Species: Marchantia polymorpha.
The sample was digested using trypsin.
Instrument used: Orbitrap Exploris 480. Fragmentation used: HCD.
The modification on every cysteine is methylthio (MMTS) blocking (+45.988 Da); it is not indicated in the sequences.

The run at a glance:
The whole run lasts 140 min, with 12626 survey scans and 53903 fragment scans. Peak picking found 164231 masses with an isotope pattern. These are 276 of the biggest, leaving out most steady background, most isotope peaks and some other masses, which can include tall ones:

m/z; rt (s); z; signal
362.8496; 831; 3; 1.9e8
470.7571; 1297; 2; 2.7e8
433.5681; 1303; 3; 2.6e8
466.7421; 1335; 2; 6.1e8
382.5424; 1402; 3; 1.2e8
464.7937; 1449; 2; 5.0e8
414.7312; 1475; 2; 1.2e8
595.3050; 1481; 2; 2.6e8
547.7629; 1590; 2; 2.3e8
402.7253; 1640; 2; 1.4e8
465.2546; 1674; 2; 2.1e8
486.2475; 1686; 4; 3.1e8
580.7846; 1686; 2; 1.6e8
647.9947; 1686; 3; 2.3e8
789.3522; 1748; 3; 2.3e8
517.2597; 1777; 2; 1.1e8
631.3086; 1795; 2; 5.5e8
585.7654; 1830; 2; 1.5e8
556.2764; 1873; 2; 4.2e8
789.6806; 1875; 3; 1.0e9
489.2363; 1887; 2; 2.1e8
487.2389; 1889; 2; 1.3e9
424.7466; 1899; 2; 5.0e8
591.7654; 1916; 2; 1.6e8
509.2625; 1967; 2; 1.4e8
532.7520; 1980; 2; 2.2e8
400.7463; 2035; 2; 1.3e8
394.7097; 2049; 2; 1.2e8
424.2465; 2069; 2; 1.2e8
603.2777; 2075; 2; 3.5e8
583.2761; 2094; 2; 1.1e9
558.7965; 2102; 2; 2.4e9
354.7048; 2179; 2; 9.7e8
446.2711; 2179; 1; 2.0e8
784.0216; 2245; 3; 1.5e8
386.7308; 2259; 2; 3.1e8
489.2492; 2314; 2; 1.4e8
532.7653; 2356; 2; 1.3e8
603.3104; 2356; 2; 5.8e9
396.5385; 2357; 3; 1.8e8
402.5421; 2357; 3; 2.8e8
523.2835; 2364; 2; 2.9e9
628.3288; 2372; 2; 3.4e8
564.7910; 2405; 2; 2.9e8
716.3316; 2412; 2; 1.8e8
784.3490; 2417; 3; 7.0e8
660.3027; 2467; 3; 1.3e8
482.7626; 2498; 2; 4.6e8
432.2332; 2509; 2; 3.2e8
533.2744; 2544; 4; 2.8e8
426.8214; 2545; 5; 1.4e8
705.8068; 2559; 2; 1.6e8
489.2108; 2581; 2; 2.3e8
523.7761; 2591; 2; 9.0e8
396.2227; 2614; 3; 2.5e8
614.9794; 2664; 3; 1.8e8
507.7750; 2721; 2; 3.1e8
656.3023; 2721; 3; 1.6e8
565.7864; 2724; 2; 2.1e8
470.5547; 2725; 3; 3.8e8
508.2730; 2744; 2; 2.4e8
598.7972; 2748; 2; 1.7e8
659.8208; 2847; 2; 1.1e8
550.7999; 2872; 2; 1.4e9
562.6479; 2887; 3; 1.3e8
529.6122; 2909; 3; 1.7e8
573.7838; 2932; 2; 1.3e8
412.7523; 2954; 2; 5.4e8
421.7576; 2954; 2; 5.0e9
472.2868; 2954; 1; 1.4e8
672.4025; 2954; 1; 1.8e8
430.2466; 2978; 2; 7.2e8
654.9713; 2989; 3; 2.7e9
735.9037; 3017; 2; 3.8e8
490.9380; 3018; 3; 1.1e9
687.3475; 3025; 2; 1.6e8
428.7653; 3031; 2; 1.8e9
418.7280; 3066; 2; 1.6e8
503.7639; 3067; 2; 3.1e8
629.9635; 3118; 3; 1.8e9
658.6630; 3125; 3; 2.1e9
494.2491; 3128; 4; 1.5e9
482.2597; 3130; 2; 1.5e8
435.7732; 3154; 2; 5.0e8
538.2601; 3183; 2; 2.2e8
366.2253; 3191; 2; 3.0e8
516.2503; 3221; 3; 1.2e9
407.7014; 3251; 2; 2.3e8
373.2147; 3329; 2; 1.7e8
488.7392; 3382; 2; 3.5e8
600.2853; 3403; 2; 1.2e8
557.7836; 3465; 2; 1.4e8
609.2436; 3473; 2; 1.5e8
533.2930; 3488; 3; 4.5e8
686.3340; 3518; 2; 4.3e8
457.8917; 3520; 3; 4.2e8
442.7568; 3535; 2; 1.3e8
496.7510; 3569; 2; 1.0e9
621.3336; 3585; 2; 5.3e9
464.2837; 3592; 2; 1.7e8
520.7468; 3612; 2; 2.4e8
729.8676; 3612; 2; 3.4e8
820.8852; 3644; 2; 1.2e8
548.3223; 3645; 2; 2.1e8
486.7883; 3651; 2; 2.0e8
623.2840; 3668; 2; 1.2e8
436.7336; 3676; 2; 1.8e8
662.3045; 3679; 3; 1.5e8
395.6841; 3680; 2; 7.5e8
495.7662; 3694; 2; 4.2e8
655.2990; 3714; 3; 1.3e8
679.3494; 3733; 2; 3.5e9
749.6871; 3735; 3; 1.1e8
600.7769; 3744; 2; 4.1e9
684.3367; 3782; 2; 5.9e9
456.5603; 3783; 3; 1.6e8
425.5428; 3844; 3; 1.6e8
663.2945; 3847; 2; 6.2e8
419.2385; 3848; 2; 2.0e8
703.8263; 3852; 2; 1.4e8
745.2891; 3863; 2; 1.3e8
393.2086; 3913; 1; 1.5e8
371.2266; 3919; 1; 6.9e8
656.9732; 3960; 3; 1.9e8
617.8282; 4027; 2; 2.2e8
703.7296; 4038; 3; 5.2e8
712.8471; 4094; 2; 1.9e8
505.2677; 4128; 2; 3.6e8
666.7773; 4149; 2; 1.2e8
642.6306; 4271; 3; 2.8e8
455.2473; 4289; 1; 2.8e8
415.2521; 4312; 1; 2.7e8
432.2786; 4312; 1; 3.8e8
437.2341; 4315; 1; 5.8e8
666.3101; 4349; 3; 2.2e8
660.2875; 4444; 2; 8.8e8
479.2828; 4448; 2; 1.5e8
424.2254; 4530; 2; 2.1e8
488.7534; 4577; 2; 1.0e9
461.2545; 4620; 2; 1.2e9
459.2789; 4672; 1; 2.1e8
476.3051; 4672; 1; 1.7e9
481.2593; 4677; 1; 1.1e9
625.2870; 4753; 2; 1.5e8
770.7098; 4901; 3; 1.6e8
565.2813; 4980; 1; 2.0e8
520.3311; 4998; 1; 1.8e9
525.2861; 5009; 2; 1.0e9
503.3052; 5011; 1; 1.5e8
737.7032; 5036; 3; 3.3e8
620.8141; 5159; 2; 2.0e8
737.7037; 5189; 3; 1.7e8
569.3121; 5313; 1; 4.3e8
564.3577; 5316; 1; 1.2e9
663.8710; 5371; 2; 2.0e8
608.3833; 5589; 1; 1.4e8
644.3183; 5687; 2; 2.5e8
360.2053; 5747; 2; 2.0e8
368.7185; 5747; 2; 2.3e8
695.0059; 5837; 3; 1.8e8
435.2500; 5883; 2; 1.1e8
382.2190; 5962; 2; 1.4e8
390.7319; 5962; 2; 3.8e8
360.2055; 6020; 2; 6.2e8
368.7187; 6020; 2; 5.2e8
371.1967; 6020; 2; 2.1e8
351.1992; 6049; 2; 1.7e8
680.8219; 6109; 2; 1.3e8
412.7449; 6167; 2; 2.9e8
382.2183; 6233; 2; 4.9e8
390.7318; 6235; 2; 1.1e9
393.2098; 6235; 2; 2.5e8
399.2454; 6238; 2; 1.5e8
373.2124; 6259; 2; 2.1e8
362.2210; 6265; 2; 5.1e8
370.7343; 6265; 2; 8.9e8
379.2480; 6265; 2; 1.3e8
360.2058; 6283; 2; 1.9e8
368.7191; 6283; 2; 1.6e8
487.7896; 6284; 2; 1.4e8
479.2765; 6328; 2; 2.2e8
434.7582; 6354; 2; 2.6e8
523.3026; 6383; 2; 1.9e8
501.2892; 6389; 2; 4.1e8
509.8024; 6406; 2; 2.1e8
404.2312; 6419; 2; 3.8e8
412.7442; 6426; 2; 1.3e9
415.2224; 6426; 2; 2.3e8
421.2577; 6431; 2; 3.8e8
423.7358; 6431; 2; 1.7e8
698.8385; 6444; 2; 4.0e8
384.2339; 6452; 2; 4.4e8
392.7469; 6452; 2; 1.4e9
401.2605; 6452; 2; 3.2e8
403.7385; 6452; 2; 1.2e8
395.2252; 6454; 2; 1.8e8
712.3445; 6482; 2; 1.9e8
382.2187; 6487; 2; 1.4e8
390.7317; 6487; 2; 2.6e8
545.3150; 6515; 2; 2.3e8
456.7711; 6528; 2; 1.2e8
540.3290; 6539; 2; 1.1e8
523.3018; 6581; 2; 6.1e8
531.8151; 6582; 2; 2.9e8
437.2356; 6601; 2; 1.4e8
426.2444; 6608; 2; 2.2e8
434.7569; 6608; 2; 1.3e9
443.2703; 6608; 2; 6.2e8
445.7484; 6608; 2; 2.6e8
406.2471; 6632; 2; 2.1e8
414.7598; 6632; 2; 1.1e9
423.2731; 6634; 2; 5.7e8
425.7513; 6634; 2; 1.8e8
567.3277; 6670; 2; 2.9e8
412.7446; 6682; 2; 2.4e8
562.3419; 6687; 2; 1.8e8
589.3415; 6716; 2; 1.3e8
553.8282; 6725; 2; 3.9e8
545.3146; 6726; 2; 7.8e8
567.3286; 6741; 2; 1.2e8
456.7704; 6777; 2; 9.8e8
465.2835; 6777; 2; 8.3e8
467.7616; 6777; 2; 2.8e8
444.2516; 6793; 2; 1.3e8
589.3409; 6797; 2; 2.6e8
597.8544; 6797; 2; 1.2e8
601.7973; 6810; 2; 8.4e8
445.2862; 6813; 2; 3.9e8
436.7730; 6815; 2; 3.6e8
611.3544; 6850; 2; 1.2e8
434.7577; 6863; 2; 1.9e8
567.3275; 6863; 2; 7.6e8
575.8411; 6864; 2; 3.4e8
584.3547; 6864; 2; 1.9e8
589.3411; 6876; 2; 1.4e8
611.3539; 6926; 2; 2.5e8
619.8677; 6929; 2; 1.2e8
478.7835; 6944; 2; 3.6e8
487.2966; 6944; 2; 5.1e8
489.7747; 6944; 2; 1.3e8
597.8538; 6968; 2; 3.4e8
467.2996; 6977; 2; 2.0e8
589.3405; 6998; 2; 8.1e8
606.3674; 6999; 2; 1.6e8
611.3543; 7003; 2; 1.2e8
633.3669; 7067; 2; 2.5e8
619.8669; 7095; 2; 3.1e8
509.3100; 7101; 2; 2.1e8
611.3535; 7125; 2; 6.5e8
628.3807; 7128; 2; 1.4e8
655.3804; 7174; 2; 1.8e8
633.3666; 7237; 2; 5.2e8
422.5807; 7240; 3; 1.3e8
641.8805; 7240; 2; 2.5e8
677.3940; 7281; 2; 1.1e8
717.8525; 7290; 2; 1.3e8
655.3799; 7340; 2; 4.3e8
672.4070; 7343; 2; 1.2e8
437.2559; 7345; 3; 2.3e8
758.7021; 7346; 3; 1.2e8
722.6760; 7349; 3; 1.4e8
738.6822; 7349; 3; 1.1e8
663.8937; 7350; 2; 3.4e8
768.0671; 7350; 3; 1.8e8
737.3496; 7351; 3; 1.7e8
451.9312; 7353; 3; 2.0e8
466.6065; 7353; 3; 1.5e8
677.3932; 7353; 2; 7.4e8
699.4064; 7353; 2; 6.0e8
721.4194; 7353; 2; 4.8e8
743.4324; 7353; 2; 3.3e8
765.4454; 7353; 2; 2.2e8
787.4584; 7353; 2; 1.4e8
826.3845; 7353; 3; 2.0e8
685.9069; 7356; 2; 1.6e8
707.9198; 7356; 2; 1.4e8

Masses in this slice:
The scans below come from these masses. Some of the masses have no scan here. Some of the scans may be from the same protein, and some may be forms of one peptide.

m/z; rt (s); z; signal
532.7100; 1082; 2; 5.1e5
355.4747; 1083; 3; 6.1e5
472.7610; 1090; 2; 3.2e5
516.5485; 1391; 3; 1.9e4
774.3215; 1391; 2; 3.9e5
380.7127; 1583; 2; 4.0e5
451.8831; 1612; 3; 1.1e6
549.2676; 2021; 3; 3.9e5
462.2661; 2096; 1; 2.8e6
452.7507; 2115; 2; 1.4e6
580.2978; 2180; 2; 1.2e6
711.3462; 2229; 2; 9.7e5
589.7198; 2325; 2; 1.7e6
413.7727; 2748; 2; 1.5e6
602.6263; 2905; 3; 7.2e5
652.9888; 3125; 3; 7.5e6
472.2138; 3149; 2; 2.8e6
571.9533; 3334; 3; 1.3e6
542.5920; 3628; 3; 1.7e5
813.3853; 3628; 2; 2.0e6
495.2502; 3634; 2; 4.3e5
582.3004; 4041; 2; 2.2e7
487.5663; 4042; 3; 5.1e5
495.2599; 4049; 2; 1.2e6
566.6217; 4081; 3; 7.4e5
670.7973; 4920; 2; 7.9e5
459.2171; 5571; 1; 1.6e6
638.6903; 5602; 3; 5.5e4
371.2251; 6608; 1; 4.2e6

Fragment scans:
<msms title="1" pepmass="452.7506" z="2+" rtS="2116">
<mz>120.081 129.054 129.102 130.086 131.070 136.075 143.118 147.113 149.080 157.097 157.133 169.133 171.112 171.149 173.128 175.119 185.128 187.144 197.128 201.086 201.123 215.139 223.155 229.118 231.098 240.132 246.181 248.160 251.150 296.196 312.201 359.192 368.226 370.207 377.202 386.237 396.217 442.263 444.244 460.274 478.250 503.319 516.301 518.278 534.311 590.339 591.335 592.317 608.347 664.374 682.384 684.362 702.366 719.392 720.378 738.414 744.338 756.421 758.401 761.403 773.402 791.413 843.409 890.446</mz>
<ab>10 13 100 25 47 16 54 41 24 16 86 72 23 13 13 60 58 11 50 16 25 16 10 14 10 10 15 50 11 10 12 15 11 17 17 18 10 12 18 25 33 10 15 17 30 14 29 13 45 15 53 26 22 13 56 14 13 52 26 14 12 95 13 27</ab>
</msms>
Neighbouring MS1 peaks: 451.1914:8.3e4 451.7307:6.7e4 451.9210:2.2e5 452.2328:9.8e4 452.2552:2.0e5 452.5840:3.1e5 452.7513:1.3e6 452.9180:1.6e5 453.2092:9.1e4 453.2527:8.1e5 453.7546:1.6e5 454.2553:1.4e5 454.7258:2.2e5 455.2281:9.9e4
Fragment ions: 129.10 (y_1-H2O); 130.09 (y_1-NH3); 147.11 (y_1); 157.13 (a_2); 185.13 (b_2); 248.16 (y_2); 359.19 (y_3-H2O); 377.20 (y_3); 444.24 (p-NH3 2+); 478.25 (y_4); 591.34 (y_5); 702.37 (y_6-H2O); 720.38 (y_6); 773.40 (y_7-H2O); 791.41 (y_7)
Interpretation: IAELTETK
Assignment confidence: 0.99
From: Pentacotripeptide-repeat region of PRORP domain-containing protein (AXG93_4102s1040, A0A176VYQ6)

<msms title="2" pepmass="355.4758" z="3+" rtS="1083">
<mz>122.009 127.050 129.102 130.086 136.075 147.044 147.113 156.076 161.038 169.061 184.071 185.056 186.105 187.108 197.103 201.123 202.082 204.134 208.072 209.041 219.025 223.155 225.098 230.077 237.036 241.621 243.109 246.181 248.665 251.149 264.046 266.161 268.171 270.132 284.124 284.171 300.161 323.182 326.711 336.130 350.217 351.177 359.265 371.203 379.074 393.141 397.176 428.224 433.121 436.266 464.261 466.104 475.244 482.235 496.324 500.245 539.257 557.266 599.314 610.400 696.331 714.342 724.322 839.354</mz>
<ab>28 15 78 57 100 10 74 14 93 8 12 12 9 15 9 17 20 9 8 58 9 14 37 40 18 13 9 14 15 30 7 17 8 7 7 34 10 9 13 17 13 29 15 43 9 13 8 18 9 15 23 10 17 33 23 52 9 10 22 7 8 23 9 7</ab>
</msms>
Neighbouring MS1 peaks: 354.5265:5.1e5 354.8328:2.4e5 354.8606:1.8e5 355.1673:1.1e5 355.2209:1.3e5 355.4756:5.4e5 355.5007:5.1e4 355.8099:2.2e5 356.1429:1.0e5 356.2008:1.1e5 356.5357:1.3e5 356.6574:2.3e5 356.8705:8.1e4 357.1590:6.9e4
Fragment ions: 129.10 (y_1-H2O); 130.09 (y_1-NH3); 147.11 (y_1); 186.11 (y_3 2+); 209.04 (a_2); 219.03 (b_2-H2O); 237.04 (b_2); 241.62 (y_4-H2O 2+); 266.16 (y_2-H2O); 284.17 (y_2); 300.16 (y_5 2+); 371.20 (y_3); 379.07 (int. CND); 466.10 (b_4); 482.24 (y_4-H2O); 500.25 (y_4); 599.31 (y_5); 696.33 (y_6-H2O); 714.34 (y_6)
Interpretation: SCNDVESHK
Assignment confidence: 0.99
From: Peroxiredoxin (AXG93_903s1190, A0A176VZA8)

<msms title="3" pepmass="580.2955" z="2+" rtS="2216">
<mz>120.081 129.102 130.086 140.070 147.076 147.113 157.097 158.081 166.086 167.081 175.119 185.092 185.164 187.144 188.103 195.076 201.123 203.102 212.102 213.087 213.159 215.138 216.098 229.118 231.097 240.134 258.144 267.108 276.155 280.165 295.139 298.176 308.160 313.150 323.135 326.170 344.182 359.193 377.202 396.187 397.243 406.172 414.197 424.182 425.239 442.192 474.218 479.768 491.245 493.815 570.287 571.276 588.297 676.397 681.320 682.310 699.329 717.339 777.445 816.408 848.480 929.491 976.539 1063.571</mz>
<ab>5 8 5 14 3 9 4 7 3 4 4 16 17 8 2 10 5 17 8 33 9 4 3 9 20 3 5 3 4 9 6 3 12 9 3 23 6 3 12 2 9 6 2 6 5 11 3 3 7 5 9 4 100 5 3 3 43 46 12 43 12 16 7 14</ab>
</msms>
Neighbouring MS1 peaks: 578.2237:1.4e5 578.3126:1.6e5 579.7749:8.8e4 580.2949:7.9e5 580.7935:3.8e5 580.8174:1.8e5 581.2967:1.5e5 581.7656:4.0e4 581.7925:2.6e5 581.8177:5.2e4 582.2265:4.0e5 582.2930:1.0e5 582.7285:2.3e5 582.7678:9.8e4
Fragment ions: 129.10 (y_1-H2O); 130.09 (y_1-NH3); 147.11 (y_1); 185.16 (int. LV-CO); 187.14 (int. TL-CO); 188.10 (int. NT-CO); 201.12 (int. VE-CO); 203.10 (a_2); 212.10 (int. PN); 213.09 (b_2-H2O); 213.16 (int. LV); 215.14 (int. TL); 216.10 (int. NT); 229.12 (int. VE); 231.10 (b_2); 258.14 (y_2-H2O); 276.16 (y_2); 295.14 (int. PNT-H2O); 313.15 (int. PNT); 326.17 (b_3-H2O); 344.18 (b_3); 359.19 (y_3-H2O); 377.20 (y_3); 425.24 (b_4-H2O); 442.19 (int. EPNT); 474.22 (y_4-NH3); 491.25 (y_4); 570.29 (y_5-H2O); 571.28 (y_5-NH3); 588.30 (y_5); 699.33 (y_6-H2O); 717.34 (y_6); 816.41 (y_7); 929.49 (y_8)
Interpretation: ETLVEPNTEK
Assignment confidence: 0.99
From: CCT-theta (AXG93_3893s1050, A0A176WA26)

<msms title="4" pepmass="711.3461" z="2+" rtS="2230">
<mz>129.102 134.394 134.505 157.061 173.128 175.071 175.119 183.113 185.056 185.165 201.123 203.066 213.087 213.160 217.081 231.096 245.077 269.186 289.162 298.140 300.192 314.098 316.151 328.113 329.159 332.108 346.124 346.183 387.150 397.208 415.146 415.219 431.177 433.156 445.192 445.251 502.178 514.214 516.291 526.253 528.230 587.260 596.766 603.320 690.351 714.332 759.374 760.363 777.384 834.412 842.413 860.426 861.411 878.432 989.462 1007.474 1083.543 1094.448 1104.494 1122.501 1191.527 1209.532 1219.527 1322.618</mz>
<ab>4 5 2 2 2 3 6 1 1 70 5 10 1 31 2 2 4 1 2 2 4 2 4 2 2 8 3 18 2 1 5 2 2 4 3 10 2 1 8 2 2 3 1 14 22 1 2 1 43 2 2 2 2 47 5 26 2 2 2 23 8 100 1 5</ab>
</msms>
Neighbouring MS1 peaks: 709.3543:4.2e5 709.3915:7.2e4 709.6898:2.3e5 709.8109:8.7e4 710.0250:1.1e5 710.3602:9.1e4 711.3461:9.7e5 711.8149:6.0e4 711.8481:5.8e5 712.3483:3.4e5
Fragment ions: 157.06 (int. SS-H2O); 173.13 (int. LS-CO); 175.07 (int. SS); 175.12 (y_1); 183.11 (int. LS-H2O); 185.06 (int. SD-H2O); 185.17 (a_2); 201.12 (int. LS); 203.07 (int. SD); 213.09 (int. ET-H2O); 213.16 (b_2); 217.08 (int. DE-CO); 231.10 (int. ET); 245.08 (int. DE); 289.16 (y_2); 298.14 (int. LSD-H2O); 300.19 (b_3); 314.10 (int. SDE-H2O); 316.15 (int. LSD); 328.11 (int. DET-H2O); 329.16 (y_3-NH3); 332.11 (int. SDE); 346.12 (int. DET); 346.18 (y_3); 397.21 (b_4-H2O); 415.22 (b_4); 433.16 (int. SDET); 445.19 (int. LSDE); 445.25 (y_4); 516.29 (y_5); 526.25 (b_5-H2O); 603.32 (y_6); 690.35 (y_7); 714.33 (b_7-H2O); 759.37 (y_8-H2O); 760.36 (y_8-NH3); 777.38 (y_8); 860.43 (y_9-H2O); 861.41 (y_9-NH3); 878.43 (y_9); 989.46 (y_10-H2O); 1007.47 (y_10); 1104.49 (y_11-H2O); 1122.50 (y_11); 1191.53 (y_12-H2O); 1209.53 (y_12); 1322.62 (y_13)
Interpretation: VLSDETSSSAVGNR
Assignment confidence: 0.99
From: Hflx-type G domain-containing protein (AXG93_500s1000, A0A176WRM1)

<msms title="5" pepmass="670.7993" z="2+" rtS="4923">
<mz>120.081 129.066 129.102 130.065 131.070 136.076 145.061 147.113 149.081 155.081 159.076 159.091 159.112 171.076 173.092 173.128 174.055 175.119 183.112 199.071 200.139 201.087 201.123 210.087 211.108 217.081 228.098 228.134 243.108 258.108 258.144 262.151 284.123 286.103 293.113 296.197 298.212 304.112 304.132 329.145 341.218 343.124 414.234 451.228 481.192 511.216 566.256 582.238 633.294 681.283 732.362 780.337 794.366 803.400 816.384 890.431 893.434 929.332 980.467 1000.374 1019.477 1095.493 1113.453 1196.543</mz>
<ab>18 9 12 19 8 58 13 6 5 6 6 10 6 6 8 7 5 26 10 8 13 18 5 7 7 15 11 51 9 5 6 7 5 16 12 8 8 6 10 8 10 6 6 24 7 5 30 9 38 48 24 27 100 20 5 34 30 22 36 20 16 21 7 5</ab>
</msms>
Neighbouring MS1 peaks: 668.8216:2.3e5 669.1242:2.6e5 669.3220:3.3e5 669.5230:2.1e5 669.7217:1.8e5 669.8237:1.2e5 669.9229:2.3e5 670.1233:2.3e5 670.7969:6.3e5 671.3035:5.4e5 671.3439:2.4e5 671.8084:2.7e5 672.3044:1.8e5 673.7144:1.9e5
Fragment ions: 120.08 (imm(F)); 145.06 (b_2); 175.12 (y_1); 228.10 (b_3-H2O); 286.10 (int. STD-H2O); 304.11 (int. STD); 343.12 (b_4-H2O); 451.23 (y_3); 566.26 (y_4); 681.28 (y_5); 794.37 (y_6); 893.43 (y_7); 980.47 (y_8); 1095.49 (y_9); 1196.54 (y_10)
Interpretation: GSTDSVLDDFER
Assignment confidence: 0.99
From: CCT-theta (AXG93_3893s1050, A0A176WA26)

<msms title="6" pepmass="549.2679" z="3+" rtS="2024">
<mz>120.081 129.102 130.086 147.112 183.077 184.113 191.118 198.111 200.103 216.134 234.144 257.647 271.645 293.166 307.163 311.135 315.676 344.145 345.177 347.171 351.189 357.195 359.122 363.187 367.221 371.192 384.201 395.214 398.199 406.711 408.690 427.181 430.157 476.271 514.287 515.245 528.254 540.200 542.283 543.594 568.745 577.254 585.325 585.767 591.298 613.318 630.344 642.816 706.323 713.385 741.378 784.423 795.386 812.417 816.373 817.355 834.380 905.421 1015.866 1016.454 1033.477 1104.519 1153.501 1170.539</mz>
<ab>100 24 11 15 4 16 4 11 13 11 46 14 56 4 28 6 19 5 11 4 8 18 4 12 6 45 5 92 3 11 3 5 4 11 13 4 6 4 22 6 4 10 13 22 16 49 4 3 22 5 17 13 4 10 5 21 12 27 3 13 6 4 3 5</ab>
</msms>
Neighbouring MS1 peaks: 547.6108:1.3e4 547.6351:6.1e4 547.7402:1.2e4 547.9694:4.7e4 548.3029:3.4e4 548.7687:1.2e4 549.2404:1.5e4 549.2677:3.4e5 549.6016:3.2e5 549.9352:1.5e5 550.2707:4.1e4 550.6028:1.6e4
Fragment ions: 120.08 (imm(F)); 129.10 (y_1-H2O); 130.09 (y_1-NH3); 147.11 (y_1); 198.11 (b_3 2+); 200.10 (int. AQ); 216.13 (y_2-H2O); 234.14 (y_2); 271.65 (b_4 2+); 307.16 (b_5 2+); 344.15 (int. DDL); 345.18 (y_3-H2O); 347.17 (int. FAQ); 359.12 (int. QDD); 363.19 (y_3); 367.22 (a_3); 371.19 (b_6 2+); 395.21 (b_3); 398.20 (b_7-NH3 2+); 406.71 (b_7 2+); 408.69 (y_7-H2O 2+); 430.16 (int. AQDD); 476.27 (y_4); 514.29 (a_4); 528.25 (b_9 2+); 542.28 (b_4); 543.59 (p-NH3 3+); 577.25 (b_10-NH3 2+); 585.33 (a_5); 585.77 (b_10 2+); 591.30 (y_5); 613.32 (b_5); 706.32 (y_6); 713.39 (a_6); 741.38 (b_6); 784.42 (a_7); 795.39 (b_7-NH3); 812.42 (b_7); 816.37 (y_7-H2O); 817.36 (y_7-NH3); 834.38 (y_7); 905.42 (y_8); 1016.45 (y_9-NH3); 1033.48 (y_9); 1104.52 (y_10); 1153.50 (b_10-NH3)
Interpretation: RTHFAQAQDDLESK
Assignment confidence: 0.99
From: Chloride channel protein (AXG93_2727s1170, A0A176VDF4)

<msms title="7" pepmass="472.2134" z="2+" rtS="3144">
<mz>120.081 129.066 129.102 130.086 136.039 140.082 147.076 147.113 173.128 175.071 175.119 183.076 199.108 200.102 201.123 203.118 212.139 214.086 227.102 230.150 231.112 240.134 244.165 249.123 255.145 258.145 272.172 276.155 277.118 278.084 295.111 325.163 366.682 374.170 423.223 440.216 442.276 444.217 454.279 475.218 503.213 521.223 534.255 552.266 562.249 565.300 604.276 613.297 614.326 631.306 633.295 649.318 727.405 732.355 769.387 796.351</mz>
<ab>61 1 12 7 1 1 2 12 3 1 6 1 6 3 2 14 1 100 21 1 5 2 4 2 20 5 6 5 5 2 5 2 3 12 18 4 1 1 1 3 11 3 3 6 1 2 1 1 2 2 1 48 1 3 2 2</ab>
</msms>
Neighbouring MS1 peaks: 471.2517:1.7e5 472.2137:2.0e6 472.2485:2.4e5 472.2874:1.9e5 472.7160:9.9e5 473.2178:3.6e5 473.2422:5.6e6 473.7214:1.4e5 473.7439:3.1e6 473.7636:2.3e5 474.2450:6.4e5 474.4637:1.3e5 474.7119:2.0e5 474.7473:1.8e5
Fragment ions: 120.08 (imm(F)); 129.10 (y_1-H2O); 130.09 (y_1-NH3); 147.11 (y_1); 231.11 (b_2-CH4SO); 258.15 (y_2-H2O); 276.16 (y_2); 295.11 (b_2); 325.16 (y_5 2+); 374.17 (int. PEF); 423.22 (y_3); 440.22 (p-CH4SO 2+); 503.21 (int. PEFE); 534.26 (y_4-H2O); 552.27 (y_4); 604.28 (b_5-CH4SO); 631.31 (y_5-H2O); 649.32 (y_5); 732.36 (y_6-CH4SO); 796.35 (y_6)
Interpretation: FM(+15.99)PEFEK
Assignment confidence: 0.99
From: Peroxiredoxin (AXG93_903s1190, A0A176VZA8)

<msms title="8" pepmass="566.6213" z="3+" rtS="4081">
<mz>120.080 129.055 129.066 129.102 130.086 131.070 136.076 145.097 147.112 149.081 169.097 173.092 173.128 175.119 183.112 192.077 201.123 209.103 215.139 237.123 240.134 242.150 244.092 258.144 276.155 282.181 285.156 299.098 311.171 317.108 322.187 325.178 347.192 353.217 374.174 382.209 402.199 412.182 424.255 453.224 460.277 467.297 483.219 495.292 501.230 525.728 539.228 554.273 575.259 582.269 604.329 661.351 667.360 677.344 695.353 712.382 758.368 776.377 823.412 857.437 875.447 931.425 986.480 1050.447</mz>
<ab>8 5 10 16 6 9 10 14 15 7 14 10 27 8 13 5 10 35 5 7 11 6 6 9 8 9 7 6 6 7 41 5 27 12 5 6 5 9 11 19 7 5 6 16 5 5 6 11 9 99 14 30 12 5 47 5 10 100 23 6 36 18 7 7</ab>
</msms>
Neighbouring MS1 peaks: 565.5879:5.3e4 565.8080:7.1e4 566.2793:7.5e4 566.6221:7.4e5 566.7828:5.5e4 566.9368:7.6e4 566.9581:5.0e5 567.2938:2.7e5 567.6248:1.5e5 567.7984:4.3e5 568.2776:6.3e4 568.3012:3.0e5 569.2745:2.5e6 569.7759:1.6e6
Fragment ions: 129.10 (y_1-H2O); 130.09 (y_1-NH3); 147.11 (y_1); 173.13 (int. SI-CO); 183.11 (int. SI-H2O); 201.12 (int. SI); 209.10 (b_2); 242.15 (int. IQ); 258.14 (y_2-H2O); 276.16 (y_2); 317.11 (int. N(+0.98)GGS); 322.19 (b_3); 347.19 (y_3); 374.17 (int. LME); 453.22 (b_4); 460.28 (y_4); 554.27 (a_5); 582.27 (b_5); 604.33 (y_6); 661.35 (y_7); 667.36 (a_6); 677.34 (b_6-H2O); 695.35 (b_6); 758.37 (y_8-H2O); 776.38 (y_8); 823.41 (b_7); 857.44 (y_9-H2O); 875.45 (y_9); 986.48 (y_10-NH3)
Interpretation: AHLMEIQVN(+0.98)GGSIAEK
Assignment confidence: 0.90
From: Ribosomal protein L3 (AXG93_461s1200, A0A176VDP4)

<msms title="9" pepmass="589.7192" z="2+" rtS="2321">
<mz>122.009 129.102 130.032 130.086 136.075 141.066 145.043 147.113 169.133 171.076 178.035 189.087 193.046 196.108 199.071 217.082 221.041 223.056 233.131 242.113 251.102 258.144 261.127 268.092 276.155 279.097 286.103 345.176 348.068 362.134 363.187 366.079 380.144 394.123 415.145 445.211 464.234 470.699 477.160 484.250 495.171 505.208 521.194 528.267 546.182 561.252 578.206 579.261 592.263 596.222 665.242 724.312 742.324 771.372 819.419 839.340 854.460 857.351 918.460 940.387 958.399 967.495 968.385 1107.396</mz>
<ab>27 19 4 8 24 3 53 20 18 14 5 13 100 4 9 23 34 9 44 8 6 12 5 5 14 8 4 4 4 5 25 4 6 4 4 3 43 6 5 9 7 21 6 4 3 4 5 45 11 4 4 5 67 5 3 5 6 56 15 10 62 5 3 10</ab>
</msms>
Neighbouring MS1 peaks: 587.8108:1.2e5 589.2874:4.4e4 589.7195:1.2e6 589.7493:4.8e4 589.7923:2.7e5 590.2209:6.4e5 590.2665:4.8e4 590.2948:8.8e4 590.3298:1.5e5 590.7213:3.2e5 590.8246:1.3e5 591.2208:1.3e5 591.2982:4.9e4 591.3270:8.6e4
Fragment ions: 129.10 (y_1-H2O); 130.09 (y_1-NH3); 136.08 (imm(Y)); 147.11 (y_1); 171.08 (int. TS-H2O); 189.09 (int. TS); 193.05 (a_2); 199.07 (int. TD-H2O); 217.08 (int. TD); 221.04 (b_2); 251.10 (int. DY-CO); 258.14 (y_2-H2O); 276.16 (y_2); 279.10 (int. DY); 345.18 (y_3-H2O); 348.07 (int. CTD-H2O); 362.13 (int. TDY-H2O); 363.19 (y_3); 366.08 (int. CTD); 380.14 (int. TDY); 394.12 (int. DYD); 464.23 (y_4); 470.70 (y_8-H2O 2+); 495.17 (int. TDYD); 561.25 (y_5-H2O); 579.26 (y_5); 724.31 (y_6-H2O); 742.32 (y_6); 839.34 (y_7-H2O); 857.35 (y_7); 940.39 (y_8-H2O); 958.40 (y_8); 1107.40 (y_9)
Interpretation: ACTDYDTSEK
Assignment confidence: 0.99
From: Ribosomal protein L3 (AXG93_461s1200, A0A176VDP4)

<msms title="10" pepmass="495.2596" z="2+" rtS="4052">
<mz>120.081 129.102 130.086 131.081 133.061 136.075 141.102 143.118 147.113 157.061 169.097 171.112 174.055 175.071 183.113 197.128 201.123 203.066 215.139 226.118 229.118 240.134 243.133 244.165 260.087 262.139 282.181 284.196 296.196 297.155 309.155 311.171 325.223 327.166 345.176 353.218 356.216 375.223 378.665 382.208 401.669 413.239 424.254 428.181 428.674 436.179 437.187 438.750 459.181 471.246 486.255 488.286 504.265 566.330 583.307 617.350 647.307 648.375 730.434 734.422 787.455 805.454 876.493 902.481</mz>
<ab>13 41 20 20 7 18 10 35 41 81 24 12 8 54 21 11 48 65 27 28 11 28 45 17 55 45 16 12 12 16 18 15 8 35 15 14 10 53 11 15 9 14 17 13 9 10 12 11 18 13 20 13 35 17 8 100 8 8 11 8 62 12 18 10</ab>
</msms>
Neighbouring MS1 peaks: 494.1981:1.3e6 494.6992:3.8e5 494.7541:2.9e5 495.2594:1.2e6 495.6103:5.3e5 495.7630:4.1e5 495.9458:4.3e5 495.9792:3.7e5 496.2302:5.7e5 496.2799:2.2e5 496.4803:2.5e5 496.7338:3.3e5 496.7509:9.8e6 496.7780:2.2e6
Fragment ions: 129.10 (y_1-H2O); 130.09 (y_1-NH3); 147.11 (y_1); 175.07 (a_2); 203.07 (b_2); 260.09 (b_3); 262.14 (y_2); 284.20 (int. GIL); 356.22 (int. ILE); 375.22 (y_3); 413.24 (int. GILE); 471.25 (int. LELD); 486.26 (b_5); 504.27 (y_4); 617.35 (y_5); 730.43 (y_6); 787.46 (y_7); 902.48 (y_8)
Interpretation: SDGILELDK
Assignment confidence: 0.99
From: Hflx-type G domain-containing protein (AXG93_500s1000, A0A176WRM1)

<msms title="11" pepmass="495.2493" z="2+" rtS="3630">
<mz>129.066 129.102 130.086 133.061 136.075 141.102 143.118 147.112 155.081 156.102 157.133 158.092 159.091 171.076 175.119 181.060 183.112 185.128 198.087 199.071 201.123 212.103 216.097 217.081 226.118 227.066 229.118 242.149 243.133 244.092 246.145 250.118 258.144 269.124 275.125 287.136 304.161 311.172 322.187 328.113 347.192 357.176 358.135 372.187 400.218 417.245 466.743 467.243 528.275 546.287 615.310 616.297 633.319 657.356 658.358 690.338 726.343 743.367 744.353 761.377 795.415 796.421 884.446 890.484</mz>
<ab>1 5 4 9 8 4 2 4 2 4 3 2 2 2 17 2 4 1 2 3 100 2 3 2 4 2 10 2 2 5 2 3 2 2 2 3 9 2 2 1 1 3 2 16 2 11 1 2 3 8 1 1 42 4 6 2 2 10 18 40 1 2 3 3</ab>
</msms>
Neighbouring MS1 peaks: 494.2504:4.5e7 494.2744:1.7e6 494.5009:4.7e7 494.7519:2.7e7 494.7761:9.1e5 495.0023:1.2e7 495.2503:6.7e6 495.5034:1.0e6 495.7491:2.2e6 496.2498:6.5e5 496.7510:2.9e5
Fragment ions: 158.09 (y_1-NH3); 175.12 (y_1); 198.09 (int. QS-H2O); 199.07 (int. SE-H2O); 201.12 (a_2); 216.10 (int. QS); 217.08 (int. SE); 229.12 (b_2); 242.15 (int. IQ); 243.13 (int. EL); 287.14 (y_2-NH3); 304.16 (y_2); 357.18 (b_3); 372.19 (y_6-H2O 2+); 400.22 (y_3-NH3); 417.25 (y_3); 528.28 (y_4-H2O); 546.29 (y_4); 615.31 (y_5-H2O); 616.30 (y_5-NH3); 633.32 (y_5); 743.37 (y_6-H2O); 744.35 (y_6-NH3); 761.38 (y_6)
Interpretation: DIQSELER
Assignment confidence: 0.99
From: Ribosomal protein L3 (AXG93_461s1200, A0A176VDP4)

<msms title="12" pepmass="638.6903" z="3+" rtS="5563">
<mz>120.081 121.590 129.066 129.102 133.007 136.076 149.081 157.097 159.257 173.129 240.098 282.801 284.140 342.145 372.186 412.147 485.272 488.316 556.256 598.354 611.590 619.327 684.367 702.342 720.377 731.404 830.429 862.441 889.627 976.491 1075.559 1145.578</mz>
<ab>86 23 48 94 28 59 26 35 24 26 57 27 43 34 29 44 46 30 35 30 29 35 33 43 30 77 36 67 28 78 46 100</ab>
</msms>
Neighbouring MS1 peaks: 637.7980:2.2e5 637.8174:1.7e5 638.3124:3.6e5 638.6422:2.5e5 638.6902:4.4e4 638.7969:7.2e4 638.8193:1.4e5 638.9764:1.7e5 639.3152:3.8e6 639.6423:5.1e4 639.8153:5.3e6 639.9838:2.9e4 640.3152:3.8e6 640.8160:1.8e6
Fragment ions: no ion series assigned
Interpretation: not identified

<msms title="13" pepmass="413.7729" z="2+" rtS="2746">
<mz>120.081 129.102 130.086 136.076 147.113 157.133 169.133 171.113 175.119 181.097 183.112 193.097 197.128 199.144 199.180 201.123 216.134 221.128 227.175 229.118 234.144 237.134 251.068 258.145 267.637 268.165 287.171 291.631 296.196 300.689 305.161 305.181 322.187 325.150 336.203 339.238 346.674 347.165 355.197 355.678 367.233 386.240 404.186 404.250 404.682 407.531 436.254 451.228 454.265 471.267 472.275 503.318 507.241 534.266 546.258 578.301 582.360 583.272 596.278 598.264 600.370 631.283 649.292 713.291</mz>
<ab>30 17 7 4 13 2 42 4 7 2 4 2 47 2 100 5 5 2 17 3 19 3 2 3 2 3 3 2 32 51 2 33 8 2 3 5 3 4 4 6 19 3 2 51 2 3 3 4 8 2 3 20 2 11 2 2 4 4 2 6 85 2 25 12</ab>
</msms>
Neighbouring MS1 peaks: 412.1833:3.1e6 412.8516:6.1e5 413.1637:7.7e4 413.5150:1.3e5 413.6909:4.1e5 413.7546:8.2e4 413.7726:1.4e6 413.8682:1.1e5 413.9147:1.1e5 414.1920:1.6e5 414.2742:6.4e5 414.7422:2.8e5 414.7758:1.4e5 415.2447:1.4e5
Fragment ions: 129.10 (y_1-H2O); 130.09 (y_1-NH3); 147.11 (y_1); 169.13 (int. PV-CO); 171.11 (int. VA); 197.13 (int. PV); 199.14 (int. VV); 199.18 (a_2); 216.13 (y_2-H2O); 227.18 (b_2); 234.14 (y_2); 258.15 (int. VAS); 287.17 (y_3-H2O); 296.20 (int. PVV); 300.69 (y_6 2+); 305.18 (y_3); 367.23 (int. PVVA); 386.24 (y_4-H2O); 404.25 (y_4); 454.27 (int. PVVAS); 503.32 (y_5); 582.36 (y_6-H2O); 600.37 (y_6)
Interpretation: IIPVVASK
Assignment confidence: 0.99
From: CCT-theta (AXG93_3893s1050, A0A176WA26)

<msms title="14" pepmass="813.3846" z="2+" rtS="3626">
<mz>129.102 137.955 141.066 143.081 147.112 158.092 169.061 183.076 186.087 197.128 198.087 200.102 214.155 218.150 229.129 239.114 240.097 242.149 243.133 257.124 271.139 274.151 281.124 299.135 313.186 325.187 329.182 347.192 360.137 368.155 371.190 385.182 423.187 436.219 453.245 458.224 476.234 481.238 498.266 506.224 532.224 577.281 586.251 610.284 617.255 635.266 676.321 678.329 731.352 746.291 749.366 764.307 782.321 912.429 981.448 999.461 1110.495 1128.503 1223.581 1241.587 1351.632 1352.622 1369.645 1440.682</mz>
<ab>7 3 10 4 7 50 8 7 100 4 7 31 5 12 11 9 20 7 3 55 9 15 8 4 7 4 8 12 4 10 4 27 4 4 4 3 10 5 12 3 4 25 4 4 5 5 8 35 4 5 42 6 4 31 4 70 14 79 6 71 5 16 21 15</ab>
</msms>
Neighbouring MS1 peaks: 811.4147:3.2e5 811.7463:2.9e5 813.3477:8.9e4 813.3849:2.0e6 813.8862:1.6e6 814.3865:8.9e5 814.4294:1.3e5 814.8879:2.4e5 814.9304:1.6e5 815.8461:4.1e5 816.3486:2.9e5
Fragment ions: 129.10 (y_1-H2O); 143.08 (int. AA); 147.11 (y_1); 158.09 (a_2); 169.06 (b_2-NH3); 186.09 (b_2); 200.10 (int. AQ); 214.16 (int. QL-CO); 218.15 (y_2); 229.13 (a_3); 239.11 (b_3-H2O); 240.10 (b_3-NH3); 242.15 (int. QL); 243.13 (int. LE); 257.12 (b_3); 271.14 (int. AAQ); 313.19 (int. AQL); 329.18 (y_3-H2O); 347.19 (y_3); 360.14 (int. TEE); 368.16 (b_4-NH3); 371.19 (int. QLE); 385.18 (b_4); 423.19 (int. SYAT); 458.22 (y_4-H2O); 476.23 (y_4); 481.24 (b_5-NH3); 498.27 (b_5); 577.28 (y_5); 610.28 (b_6-NH3); 676.32 (y_12-H2O 2+); 678.33 (y_6); 731.35 (y_7-H2O); 749.37 (y_7); 912.43 (y_8); 981.45 (y_9-H2O); 999.46 (y_9); 1110.50 (y_10-H2O); 1128.50 (y_10); 1223.58 (y_11-H2O); 1241.59 (y_11); 1351.63 (y_12-H2O); 1352.62 (y_12-NH3); 1369.65 (y_12); 1440.68 (y_13)
Interpretation: NAAQLESYATTEEAK
Assignment confidence: 0.99
From: CCT-theta (AXG93_3893s1050, A0A176WA26)

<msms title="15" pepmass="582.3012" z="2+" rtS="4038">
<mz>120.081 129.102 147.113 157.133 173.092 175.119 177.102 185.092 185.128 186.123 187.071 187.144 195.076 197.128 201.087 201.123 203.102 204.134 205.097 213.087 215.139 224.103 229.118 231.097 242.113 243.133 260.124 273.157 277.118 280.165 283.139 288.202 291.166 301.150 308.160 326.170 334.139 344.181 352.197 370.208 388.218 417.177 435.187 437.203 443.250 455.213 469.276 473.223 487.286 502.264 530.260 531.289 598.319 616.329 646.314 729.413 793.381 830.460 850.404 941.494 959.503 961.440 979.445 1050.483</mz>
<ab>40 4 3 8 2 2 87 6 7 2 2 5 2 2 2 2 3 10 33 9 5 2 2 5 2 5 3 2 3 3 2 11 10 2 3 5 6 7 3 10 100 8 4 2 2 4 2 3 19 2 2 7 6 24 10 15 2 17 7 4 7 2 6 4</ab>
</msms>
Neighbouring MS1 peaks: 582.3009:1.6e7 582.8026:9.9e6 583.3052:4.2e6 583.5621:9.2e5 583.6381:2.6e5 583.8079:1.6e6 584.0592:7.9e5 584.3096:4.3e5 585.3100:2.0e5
Fragment ions: 120.08 (imm(F)); 129.10 (y_1-H2O); 147.11 (y_1); 177.10 (a_2); 185.09 (int. PS); 186.12 (y_2-H2O); 187.14 (int. TI-CO); 197.13 (int. VP); 201.12 (int. EV-CO); 203.10 (int. ET-CO); 204.13 (y_2); 205.10 (b_2); 213.09 (int. ET-H2O); 215.14 (int. TI); 224.10 (int. PSG-H2O); 229.12 (int. EV); 231.10 (int. ET); 242.11 (int. PSG); 243.13 (int. IE); 273.16 (y_3-H2O); 277.12 (int. FE); 291.17 (y_3); 308.16 (int. EVP-H2O); 326.17 (int. EVP); 334.14 (b_3); 344.18 (int. ETI); 370.21 (y_4-H2O); 388.22 (y_4); 417.18 (b_4-H2O); 435.19 (b_4); 443.25 (int. TIEV); 469.28 (y_5-H2O); 473.22 (int. ETIE); 487.29 (y_5); 530.26 (b_5-H2O); 598.32 (y_6-H2O); 616.33 (y_6); 729.41 (y_7); 830.46 (y_8); 941.49 (y_9-H2O); 959.50 (y_9)
Interpretation: GFETIEVPSGK
Assignment confidence: 0.99
From: Peroxiredoxin (AXG93_903s1190, A0A176VZA8)

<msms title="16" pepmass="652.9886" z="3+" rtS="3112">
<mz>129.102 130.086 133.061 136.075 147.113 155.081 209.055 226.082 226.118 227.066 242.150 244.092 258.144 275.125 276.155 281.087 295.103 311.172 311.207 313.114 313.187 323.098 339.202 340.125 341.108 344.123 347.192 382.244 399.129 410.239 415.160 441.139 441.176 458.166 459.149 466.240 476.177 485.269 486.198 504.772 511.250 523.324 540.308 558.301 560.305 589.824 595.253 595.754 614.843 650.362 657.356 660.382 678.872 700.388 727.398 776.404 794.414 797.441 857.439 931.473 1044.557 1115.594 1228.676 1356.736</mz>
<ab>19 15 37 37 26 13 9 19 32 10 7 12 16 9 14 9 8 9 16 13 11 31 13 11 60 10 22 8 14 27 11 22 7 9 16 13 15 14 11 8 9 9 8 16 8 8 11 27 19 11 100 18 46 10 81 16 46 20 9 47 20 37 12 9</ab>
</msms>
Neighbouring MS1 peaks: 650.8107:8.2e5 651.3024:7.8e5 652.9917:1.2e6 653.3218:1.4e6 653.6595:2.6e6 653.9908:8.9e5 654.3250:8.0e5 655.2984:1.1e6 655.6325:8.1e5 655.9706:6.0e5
Fragment ions: no ion series assigned
Interpretation: unknown

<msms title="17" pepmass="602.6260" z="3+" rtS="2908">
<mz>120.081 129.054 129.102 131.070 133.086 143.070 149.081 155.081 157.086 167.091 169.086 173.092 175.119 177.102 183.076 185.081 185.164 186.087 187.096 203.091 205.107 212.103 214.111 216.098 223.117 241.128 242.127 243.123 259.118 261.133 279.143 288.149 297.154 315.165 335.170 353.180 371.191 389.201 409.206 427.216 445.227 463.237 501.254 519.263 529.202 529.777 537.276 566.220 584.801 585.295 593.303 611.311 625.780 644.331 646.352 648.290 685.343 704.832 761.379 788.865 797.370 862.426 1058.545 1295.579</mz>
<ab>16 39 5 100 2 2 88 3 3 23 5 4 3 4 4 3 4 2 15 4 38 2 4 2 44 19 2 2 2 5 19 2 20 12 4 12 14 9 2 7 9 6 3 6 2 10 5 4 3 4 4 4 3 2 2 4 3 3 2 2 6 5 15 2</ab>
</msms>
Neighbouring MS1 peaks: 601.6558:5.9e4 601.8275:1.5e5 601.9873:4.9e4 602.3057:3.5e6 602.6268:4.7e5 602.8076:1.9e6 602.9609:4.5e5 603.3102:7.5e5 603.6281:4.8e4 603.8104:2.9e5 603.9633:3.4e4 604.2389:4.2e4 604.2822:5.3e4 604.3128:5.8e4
Fragment ions: 120.08 (imm(F)); 173.09 (a_2); 175.12 (y_1); 183.08 (b_2-H2O); 315.17 (y_5-NH3 2+); 529.78 (y_9 2+); 584.80 (y_10-H2O 2+); 585.30 (y_10-NH3 2+); 644.33 (y_11 2+); 646.35 (y_5); 761.38 (y_6); 862.43 (y_7); 1058.55 (y_9)
Interpretation: EAGFNTQPVTDKEVDR
Assignment confidence: 0.90
From: Pentacotripeptide-repeat region of PRORP domain-containing protein (AXG93_4102s1040, A0A176VYQ6)

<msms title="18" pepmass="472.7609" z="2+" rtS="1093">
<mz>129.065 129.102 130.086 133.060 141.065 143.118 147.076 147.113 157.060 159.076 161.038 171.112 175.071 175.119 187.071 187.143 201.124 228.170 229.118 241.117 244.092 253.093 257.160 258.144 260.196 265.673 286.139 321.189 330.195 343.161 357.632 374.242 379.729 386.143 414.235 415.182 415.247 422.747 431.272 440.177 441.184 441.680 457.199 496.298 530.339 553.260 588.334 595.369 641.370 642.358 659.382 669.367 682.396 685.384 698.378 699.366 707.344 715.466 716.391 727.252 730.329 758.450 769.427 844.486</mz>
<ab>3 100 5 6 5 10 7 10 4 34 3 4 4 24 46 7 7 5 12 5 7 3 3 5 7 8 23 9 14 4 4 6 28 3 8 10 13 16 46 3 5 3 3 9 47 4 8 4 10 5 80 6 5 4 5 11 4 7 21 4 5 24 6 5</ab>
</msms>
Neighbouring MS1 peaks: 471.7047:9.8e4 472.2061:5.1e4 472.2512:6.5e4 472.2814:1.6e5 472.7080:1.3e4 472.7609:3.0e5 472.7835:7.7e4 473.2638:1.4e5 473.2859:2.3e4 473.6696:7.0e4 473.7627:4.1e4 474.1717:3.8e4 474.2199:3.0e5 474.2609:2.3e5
Fragment ions: 129.10 (y_1-H2O); 130.09 (y_1-NH3); 143.12 (int. AV-CO); 147.11 (y_1); 159.08 (a_2); 171.11 (int. AV); 187.07 (b_2); 201.12 (int. VE-CO); 229.12 (int. VE); 257.16 (y_4-NH3 2+); 258.14 (a_3); 260.20 (y_2); 265.67 (y_4 2+); 286.14 (b_3); 321.19 (y_5-H2O 2+); 330.20 (y_5 2+); 374.24 (y_3); 379.73 (y_6 2+); 415.18 (b_4); 415.25 (y_7 2+); 530.34 (y_4); 641.37 (y_5-H2O); 642.36 (y_5-NH3); 659.38 (y_5); 758.45 (y_6)
Interpretation: DAVERNIK
Assignment confidence: 0.99
From: Hflx-type G domain-containing protein (AXG93_500s1000, A0A176WRM1)

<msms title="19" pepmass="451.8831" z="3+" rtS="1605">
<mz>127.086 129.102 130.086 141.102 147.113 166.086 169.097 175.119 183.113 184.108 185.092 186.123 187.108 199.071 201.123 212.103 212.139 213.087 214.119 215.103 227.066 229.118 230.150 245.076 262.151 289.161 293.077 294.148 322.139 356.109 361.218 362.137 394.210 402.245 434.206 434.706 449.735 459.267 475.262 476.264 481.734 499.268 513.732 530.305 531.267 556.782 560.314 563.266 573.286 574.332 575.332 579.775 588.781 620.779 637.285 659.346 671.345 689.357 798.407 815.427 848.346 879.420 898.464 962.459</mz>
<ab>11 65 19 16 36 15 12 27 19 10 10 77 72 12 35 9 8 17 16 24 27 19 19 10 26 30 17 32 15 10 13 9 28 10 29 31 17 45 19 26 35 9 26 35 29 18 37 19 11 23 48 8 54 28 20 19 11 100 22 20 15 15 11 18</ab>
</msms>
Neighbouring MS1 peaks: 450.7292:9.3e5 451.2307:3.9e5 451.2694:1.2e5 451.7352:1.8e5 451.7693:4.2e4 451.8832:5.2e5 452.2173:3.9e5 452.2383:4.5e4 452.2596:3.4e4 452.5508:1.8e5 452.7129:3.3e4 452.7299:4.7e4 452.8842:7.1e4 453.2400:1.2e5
Fragment ions: 129.10 (y_1-H2O); 130.09 (y_1-NH3); 147.11 (y_1); 201.12 (a_2); 229.12 (b_2); 230.15 (y_2-CH4SO); 294.15 (y_2); 481.73 (y_8-CH4SO 2+); 513.73 (y_8 2+); 531.27 (y_9-CH4SO 2+); 563.27 (y_9 2+); 573.29 (y_5-CH4SO); 588.78 (y_10-CH4SO 2+); 620.78 (y_10 2+); 637.29 (y_5); 815.43 (y_7-CH4SO); 879.42 (y_7); 962.46 (y_8-CH4SO)
Interpretation: IDVM(+15.99)NKDEVM(+15.99)K
Assignment confidence: 0.99
From: CCT-theta (AXG93_3893s1050, A0A176WA26)
Looks chimeric with: NPDVNVSR, charge 2, m/z 450.73; its peaks: 175.12 (y_1); 212.10 (b_2); 262.15 (y_2); 361.22 (y_3); 475.26 (y_4); 574.33 (y_5); 689.36 (y_6)

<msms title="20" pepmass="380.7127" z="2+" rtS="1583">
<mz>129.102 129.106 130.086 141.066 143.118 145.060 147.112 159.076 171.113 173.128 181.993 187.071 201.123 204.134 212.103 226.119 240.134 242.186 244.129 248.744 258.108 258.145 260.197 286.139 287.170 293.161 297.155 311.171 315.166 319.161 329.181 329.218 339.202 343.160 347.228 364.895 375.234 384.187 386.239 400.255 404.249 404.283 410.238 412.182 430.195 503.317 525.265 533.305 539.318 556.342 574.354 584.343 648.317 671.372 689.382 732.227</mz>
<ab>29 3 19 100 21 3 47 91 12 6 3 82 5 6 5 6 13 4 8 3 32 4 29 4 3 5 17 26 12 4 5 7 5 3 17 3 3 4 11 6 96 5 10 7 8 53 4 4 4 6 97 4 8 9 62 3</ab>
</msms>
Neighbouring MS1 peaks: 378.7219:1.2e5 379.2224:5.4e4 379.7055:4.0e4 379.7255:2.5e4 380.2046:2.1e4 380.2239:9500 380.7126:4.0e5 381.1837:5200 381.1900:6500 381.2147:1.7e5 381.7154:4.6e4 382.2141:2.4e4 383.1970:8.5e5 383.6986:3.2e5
Fragment ions: 129.10 (y_1-H2O); 130.09 (y_1-NH3); 143.12 (int. AV-CO); 145.06 (int. GS); 147.11 (y_1); 159.08 (a_2); 171.11 (int. AV); 173.13 (int. SI-CO); 187.07 (b_2); 201.12 (int. SI); 226.12 (int. VGS-H2O); 240.13 (int. GSI-H2O); 242.19 (y_2-H2O); 244.13 (int. VGS); 258.11 (b_3); 258.15 (int. GSI); 260.20 (y_2); 286.14 (int. DAV); 315.17 (int. AVGS); 329.22 (y_3-H2O); 343.16 (int. DAVG); 347.23 (y_3); 386.24 (y_4-H2O); 404.25 (y_4); 503.32 (y_5); 556.34 (y_6-H2O); 574.35 (y_6); 671.37 (y_7-H2O); 689.38 (y_7)
Interpretation: ADAVGSIK
Assignment confidence: 0.99
From: CCT-theta (AXG93_3893s1050, A0A176WA26)

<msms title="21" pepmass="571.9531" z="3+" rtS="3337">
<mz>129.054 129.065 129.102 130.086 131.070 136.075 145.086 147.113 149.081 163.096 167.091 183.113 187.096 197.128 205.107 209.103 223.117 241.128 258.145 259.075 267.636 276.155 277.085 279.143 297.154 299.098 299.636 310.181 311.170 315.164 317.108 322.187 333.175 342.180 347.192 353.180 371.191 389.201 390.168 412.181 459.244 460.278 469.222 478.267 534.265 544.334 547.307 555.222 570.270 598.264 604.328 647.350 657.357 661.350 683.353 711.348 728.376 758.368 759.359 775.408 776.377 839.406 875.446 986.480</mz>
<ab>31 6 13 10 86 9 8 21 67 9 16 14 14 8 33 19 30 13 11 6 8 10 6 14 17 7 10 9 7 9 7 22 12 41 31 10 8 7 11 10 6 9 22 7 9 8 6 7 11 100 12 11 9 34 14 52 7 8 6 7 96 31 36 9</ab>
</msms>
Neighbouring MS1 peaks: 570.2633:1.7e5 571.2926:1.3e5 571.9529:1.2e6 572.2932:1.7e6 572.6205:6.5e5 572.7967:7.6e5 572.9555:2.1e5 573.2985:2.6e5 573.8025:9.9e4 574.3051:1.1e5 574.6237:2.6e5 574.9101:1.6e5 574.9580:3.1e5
Relative to scan 8, the neutral mass is about 16.00 Da heavier. Shared peaks include scan 8's y_1, y_2, y_3, y_4, y_6, y_7, y_8 and y_9. Moved by the same mass: that scan's b_4 to 469.22, b_5 to 598.26, b_6 to 711.35, b_7 to 839.41.
Fragment ions: 129.10 (y_1-H2O); 130.09 (y_1-NH3); 147.11 (y_1); 209.10 (b_2); 258.15 (y_2-H2O); 259.08 (int. M(+15.99)E-H2O); 276.16 (y_2); 277.09 (int. M(+15.99)E); 299.64 (b_5 2+); 315.16 (int. GGSI); 317.11 (int. N(+0.98)GGS); 322.19 (b_3); 347.19 (y_3); 353.18 (int. EIQ-H2O); 371.19 (int. EIQ); 390.17 (int. LM(+15.99)E); 460.28 (y_4); 469.22 (b_4); 534.27 (b_5-CH4SO); 547.31 (y_5); 570.27 (a_5); 598.26 (b_5); 604.33 (y_6); 647.35 (b_6-CH4SO); 661.35 (y_7); 683.35 (a_6); 711.35 (b_6); 758.37 (y_8-H2O); 775.41 (b_7-CH4SO); 776.38 (y_8); 839.41 (b_7); 875.45 (y_9); 986.48 (y_10-NH3)
Interpretation: AHLM(+15.99)EIQVN(+0.98)GGSIAEK
Assignment confidence: 0.99
From: Ribosomal protein L3 (AXG93_461s1200, A0A176VDP4)

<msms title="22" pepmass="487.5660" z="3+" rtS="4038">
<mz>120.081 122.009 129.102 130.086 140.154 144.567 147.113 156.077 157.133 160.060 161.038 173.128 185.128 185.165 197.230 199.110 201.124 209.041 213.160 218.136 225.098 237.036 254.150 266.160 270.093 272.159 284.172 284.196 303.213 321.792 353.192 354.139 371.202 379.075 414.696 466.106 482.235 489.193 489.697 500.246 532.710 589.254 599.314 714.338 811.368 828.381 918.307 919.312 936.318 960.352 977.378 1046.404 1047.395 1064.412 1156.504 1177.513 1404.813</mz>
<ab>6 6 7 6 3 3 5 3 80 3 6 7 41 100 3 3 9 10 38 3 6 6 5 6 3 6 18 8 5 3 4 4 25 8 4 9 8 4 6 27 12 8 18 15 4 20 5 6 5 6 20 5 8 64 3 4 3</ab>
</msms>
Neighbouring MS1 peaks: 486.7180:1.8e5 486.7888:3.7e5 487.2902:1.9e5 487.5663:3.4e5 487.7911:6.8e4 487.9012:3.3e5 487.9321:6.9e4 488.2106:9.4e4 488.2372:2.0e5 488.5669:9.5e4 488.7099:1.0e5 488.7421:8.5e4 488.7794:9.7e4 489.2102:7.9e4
Compared with scan 2, the neutral mass is about 396.27 Da heavier. Recurring here: scan 2's y_1, y_2, y_3, y_4, y_5 and y_6.
Fragment ions: 129.10 (y_1-H2O); 130.09 (y_1-NH3); 147.11 (y_1); 157.13 (int. LA-CO); 173.13 (int. LS-CO); 185.13 (int. LA); 185.17 (a_2); 201.12 (int. LS); 209.04 (int. SC-CO); 213.16 (b_2); 225.10 (int. SH); 237.04 (int. SC); 254.15 (int. ALS-H2O); 266.16 (y_2-H2O); 272.16 (int. ALS); 284.17 (y_2); 284.20 (b_3); 353.19 (y_3-H2O); 354.14 (int. ESH); 371.20 (y_3); 379.08 (int. CND); 414.70 (y_7 2+); 466.11 (int. SCND); 482.24 (y_4-H2O); 489.19 (y_8 2+); 500.25 (y_4); 532.71 (y_9 2+); 589.25 (y_10 2+); 599.31 (y_5); 714.34 (y_6); 828.38 (y_7); 960.35 (y_8-NH3); 977.38 (y_8); 1046.40 (y_9-H2O); 1064.41 (y_9); 1177.51 (b_11)
Interpretation: VLALSCNDVESHK
Assignment confidence: 0.99
From: Peroxiredoxin (AXG93_903s1190, A0A176VZA8)

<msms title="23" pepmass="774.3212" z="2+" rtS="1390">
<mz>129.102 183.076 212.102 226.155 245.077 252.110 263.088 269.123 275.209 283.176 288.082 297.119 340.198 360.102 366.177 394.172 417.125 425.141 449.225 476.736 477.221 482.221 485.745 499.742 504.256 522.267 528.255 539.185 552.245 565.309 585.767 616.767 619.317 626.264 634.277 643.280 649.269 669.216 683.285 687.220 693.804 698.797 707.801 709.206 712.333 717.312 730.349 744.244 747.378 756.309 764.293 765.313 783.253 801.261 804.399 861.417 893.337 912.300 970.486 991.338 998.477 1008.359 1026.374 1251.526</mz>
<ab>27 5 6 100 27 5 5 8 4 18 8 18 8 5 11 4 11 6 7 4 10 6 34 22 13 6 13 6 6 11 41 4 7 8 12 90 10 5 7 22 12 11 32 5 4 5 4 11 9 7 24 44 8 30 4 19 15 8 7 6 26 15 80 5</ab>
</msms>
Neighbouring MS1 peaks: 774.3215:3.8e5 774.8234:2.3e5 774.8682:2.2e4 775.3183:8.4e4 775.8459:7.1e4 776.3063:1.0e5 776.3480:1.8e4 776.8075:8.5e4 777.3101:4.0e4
Fragment ions: 183.08 (b_2); 212.10 (a_3); 226.16 (int. PK); 245.08 (y_2-H2O); 252.11 (int. GGH); 263.09 (y_2); 269.12 (a_4); 283.18 (int. GPK); 288.08 (int. GDD); 297.12 (b_4); 340.20 (int. GGPK); 360.10 (y_3-H2O); 366.18 (a_5); 394.17 (b_5); 417.13 (int. GDDE); 425.14 (int. HGDD); 477.22 (int. PQGGH); 499.74 (b_11 2+); 504.26 (b_6-H2O); 522.27 (b_6); 528.26 (b_12 2+); 565.31 (int. PKPQGG); 585.77 (b_13 2+); 619.32 (b_7); 626.26 (y_12 2+); 634.28 (b_14-H2O 2+); 643.28 (b_14 2+); 669.22 (y_6-H2O); 683.29 (y_14 2+); 687.22 (y_6); 698.80 (b_15-H2O 2+); 707.80 (b_15 2+); 730.35 (b_8-NH3); 744.24 (y_7); 747.38 (b_8); 765.31 (p-H2O 2+); 783.25 (y_8-H2O); 801.26 (y_8); 804.40 (b_9); 861.42 (b_10); 912.30 (y_9-NH3); 970.49 (a_11); 998.48 (b_11); 1008.36 (y_10-H2O); 1026.37 (y_10); 1251.53 (y_12)
Interpretation: (-17.03)-QAGGPKPQGGHGDDED
Assignment confidence: 0.99
From: CCT-theta (AXG93_3893s1050, A0A176WA26)

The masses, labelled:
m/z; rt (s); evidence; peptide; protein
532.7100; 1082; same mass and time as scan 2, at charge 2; SCNDVESHK; Peroxiredoxin (A0A176VZA8)
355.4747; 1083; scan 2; SCNDVESHK; Peroxiredoxin (A0A176VZA8)
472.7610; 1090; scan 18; DAVERNIK; Hflx-type G domain-containing protein (A0A176WRM1)
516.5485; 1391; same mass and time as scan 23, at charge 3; (-17.03)-QAGGPKPQGGHGDDED; CCT-theta (A0A176WA26)
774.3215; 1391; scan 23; (-17.03)-QAGGPKPQGGHGDDED; CCT-theta (A0A176WA26)
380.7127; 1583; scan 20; ADAVGSIK; CCT-theta (A0A176WA26)
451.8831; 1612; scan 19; IDVM(+15.99)NKDEVM(+15.99)K; CCT-theta (A0A176WA26)
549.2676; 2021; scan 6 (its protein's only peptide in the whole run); RTHFAQAQDDLESK; Chloride channel protein (A0A176VDF4) (rests on one peptide)
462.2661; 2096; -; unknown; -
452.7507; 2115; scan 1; IAELTETK; Pentacotripeptide-repeat region of PRORP domain-containing protein (A0A176VYQ6)
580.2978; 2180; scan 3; ETLVEPNTEK; CCT-theta (A0A176WA26)
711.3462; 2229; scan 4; VLSDETSSSAVGNR; Hflx-type G domain-containing protein (A0A176WRM1)
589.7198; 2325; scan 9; ACTDYDTSEK; Ribosomal protein L3 (A0A176VDP4)
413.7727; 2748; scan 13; IIPVVASK; CCT-theta (A0A176WA26)
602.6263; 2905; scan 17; EAGFNTQPVTDKEVDR; Pentacotripeptide-repeat region of PRORP domain-containing protein (A0A176VYQ6)
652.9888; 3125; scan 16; unknown; -
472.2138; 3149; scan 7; FM(+15.99)PEFEK; Peroxiredoxin (A0A176VZA8)
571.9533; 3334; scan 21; AHLM(+15.99)EIQVN(+0.98)GGSIAEK; Ribosomal protein L3 (A0A176VDP4)
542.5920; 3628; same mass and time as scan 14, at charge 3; NAAQLESYATTEEAK; CCT-theta (A0A176WA26)
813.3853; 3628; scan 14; NAAQLESYATTEEAK; CCT-theta (A0A176WA26)
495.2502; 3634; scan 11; DIQSELER; Ribosomal protein L3 (A0A176VDP4)
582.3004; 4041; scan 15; GFETIEVPSGK; Peroxiredoxin (A0A176VZA8)
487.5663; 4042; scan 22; VLALSCNDVESHK; Peroxiredoxin (A0A176VZA8)
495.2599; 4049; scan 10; SDGILELDK; Hflx-type G domain-containing protein (A0A176WRM1)
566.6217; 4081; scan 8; AHLMEIQVN(+0.98)GGSIAEK; Ribosomal protein L3 (A0A176VDP4)
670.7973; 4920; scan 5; GSTDSVLDDFER; CCT-theta (A0A176WA26)
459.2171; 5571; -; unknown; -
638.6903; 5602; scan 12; unknown; -
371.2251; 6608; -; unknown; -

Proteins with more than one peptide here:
- Scans 1 and 17: 2 peptides of Pentacotripeptide-repeat region of PRORP domain-containing protein (AXG93_4102s1040, A0A176VYQ6). These scans cover residues 151-158 and 540-555 of its 568 residues.
- Scans 2, 7, 15 and 22: 4 peptides of Peroxiredoxin (AXG93_903s1190, A0A176VZA8). These scans cover residues 92-98, 103-115 and 237-247 of its 258 residues.
- Scans 3, 5, 13, 14, 19, 20 and 23: 7 peptides of CCT-theta (AXG93_3893s1050, A0A176WA26). These scans cover residues 238-258, 260-267, 322-329, 358-372, 476-487 and 621-636 of its 636 residues.
- Scans 4, 10 and 18: 3 peptides of Hflx-type G domain-containing protein (AXG93_500s1000, A0A176WRM1). These scans cover residues 117-130, 142-150 and 603-610 of its 669 residues.
- Scans 8, 9, 11 and 21: 3 peptides of Ribosomal protein L3 (AXG93_461s1200, A0A176VDP4). These scans cover residues 145-152, 179-194 and 298-307 of its 389 residues.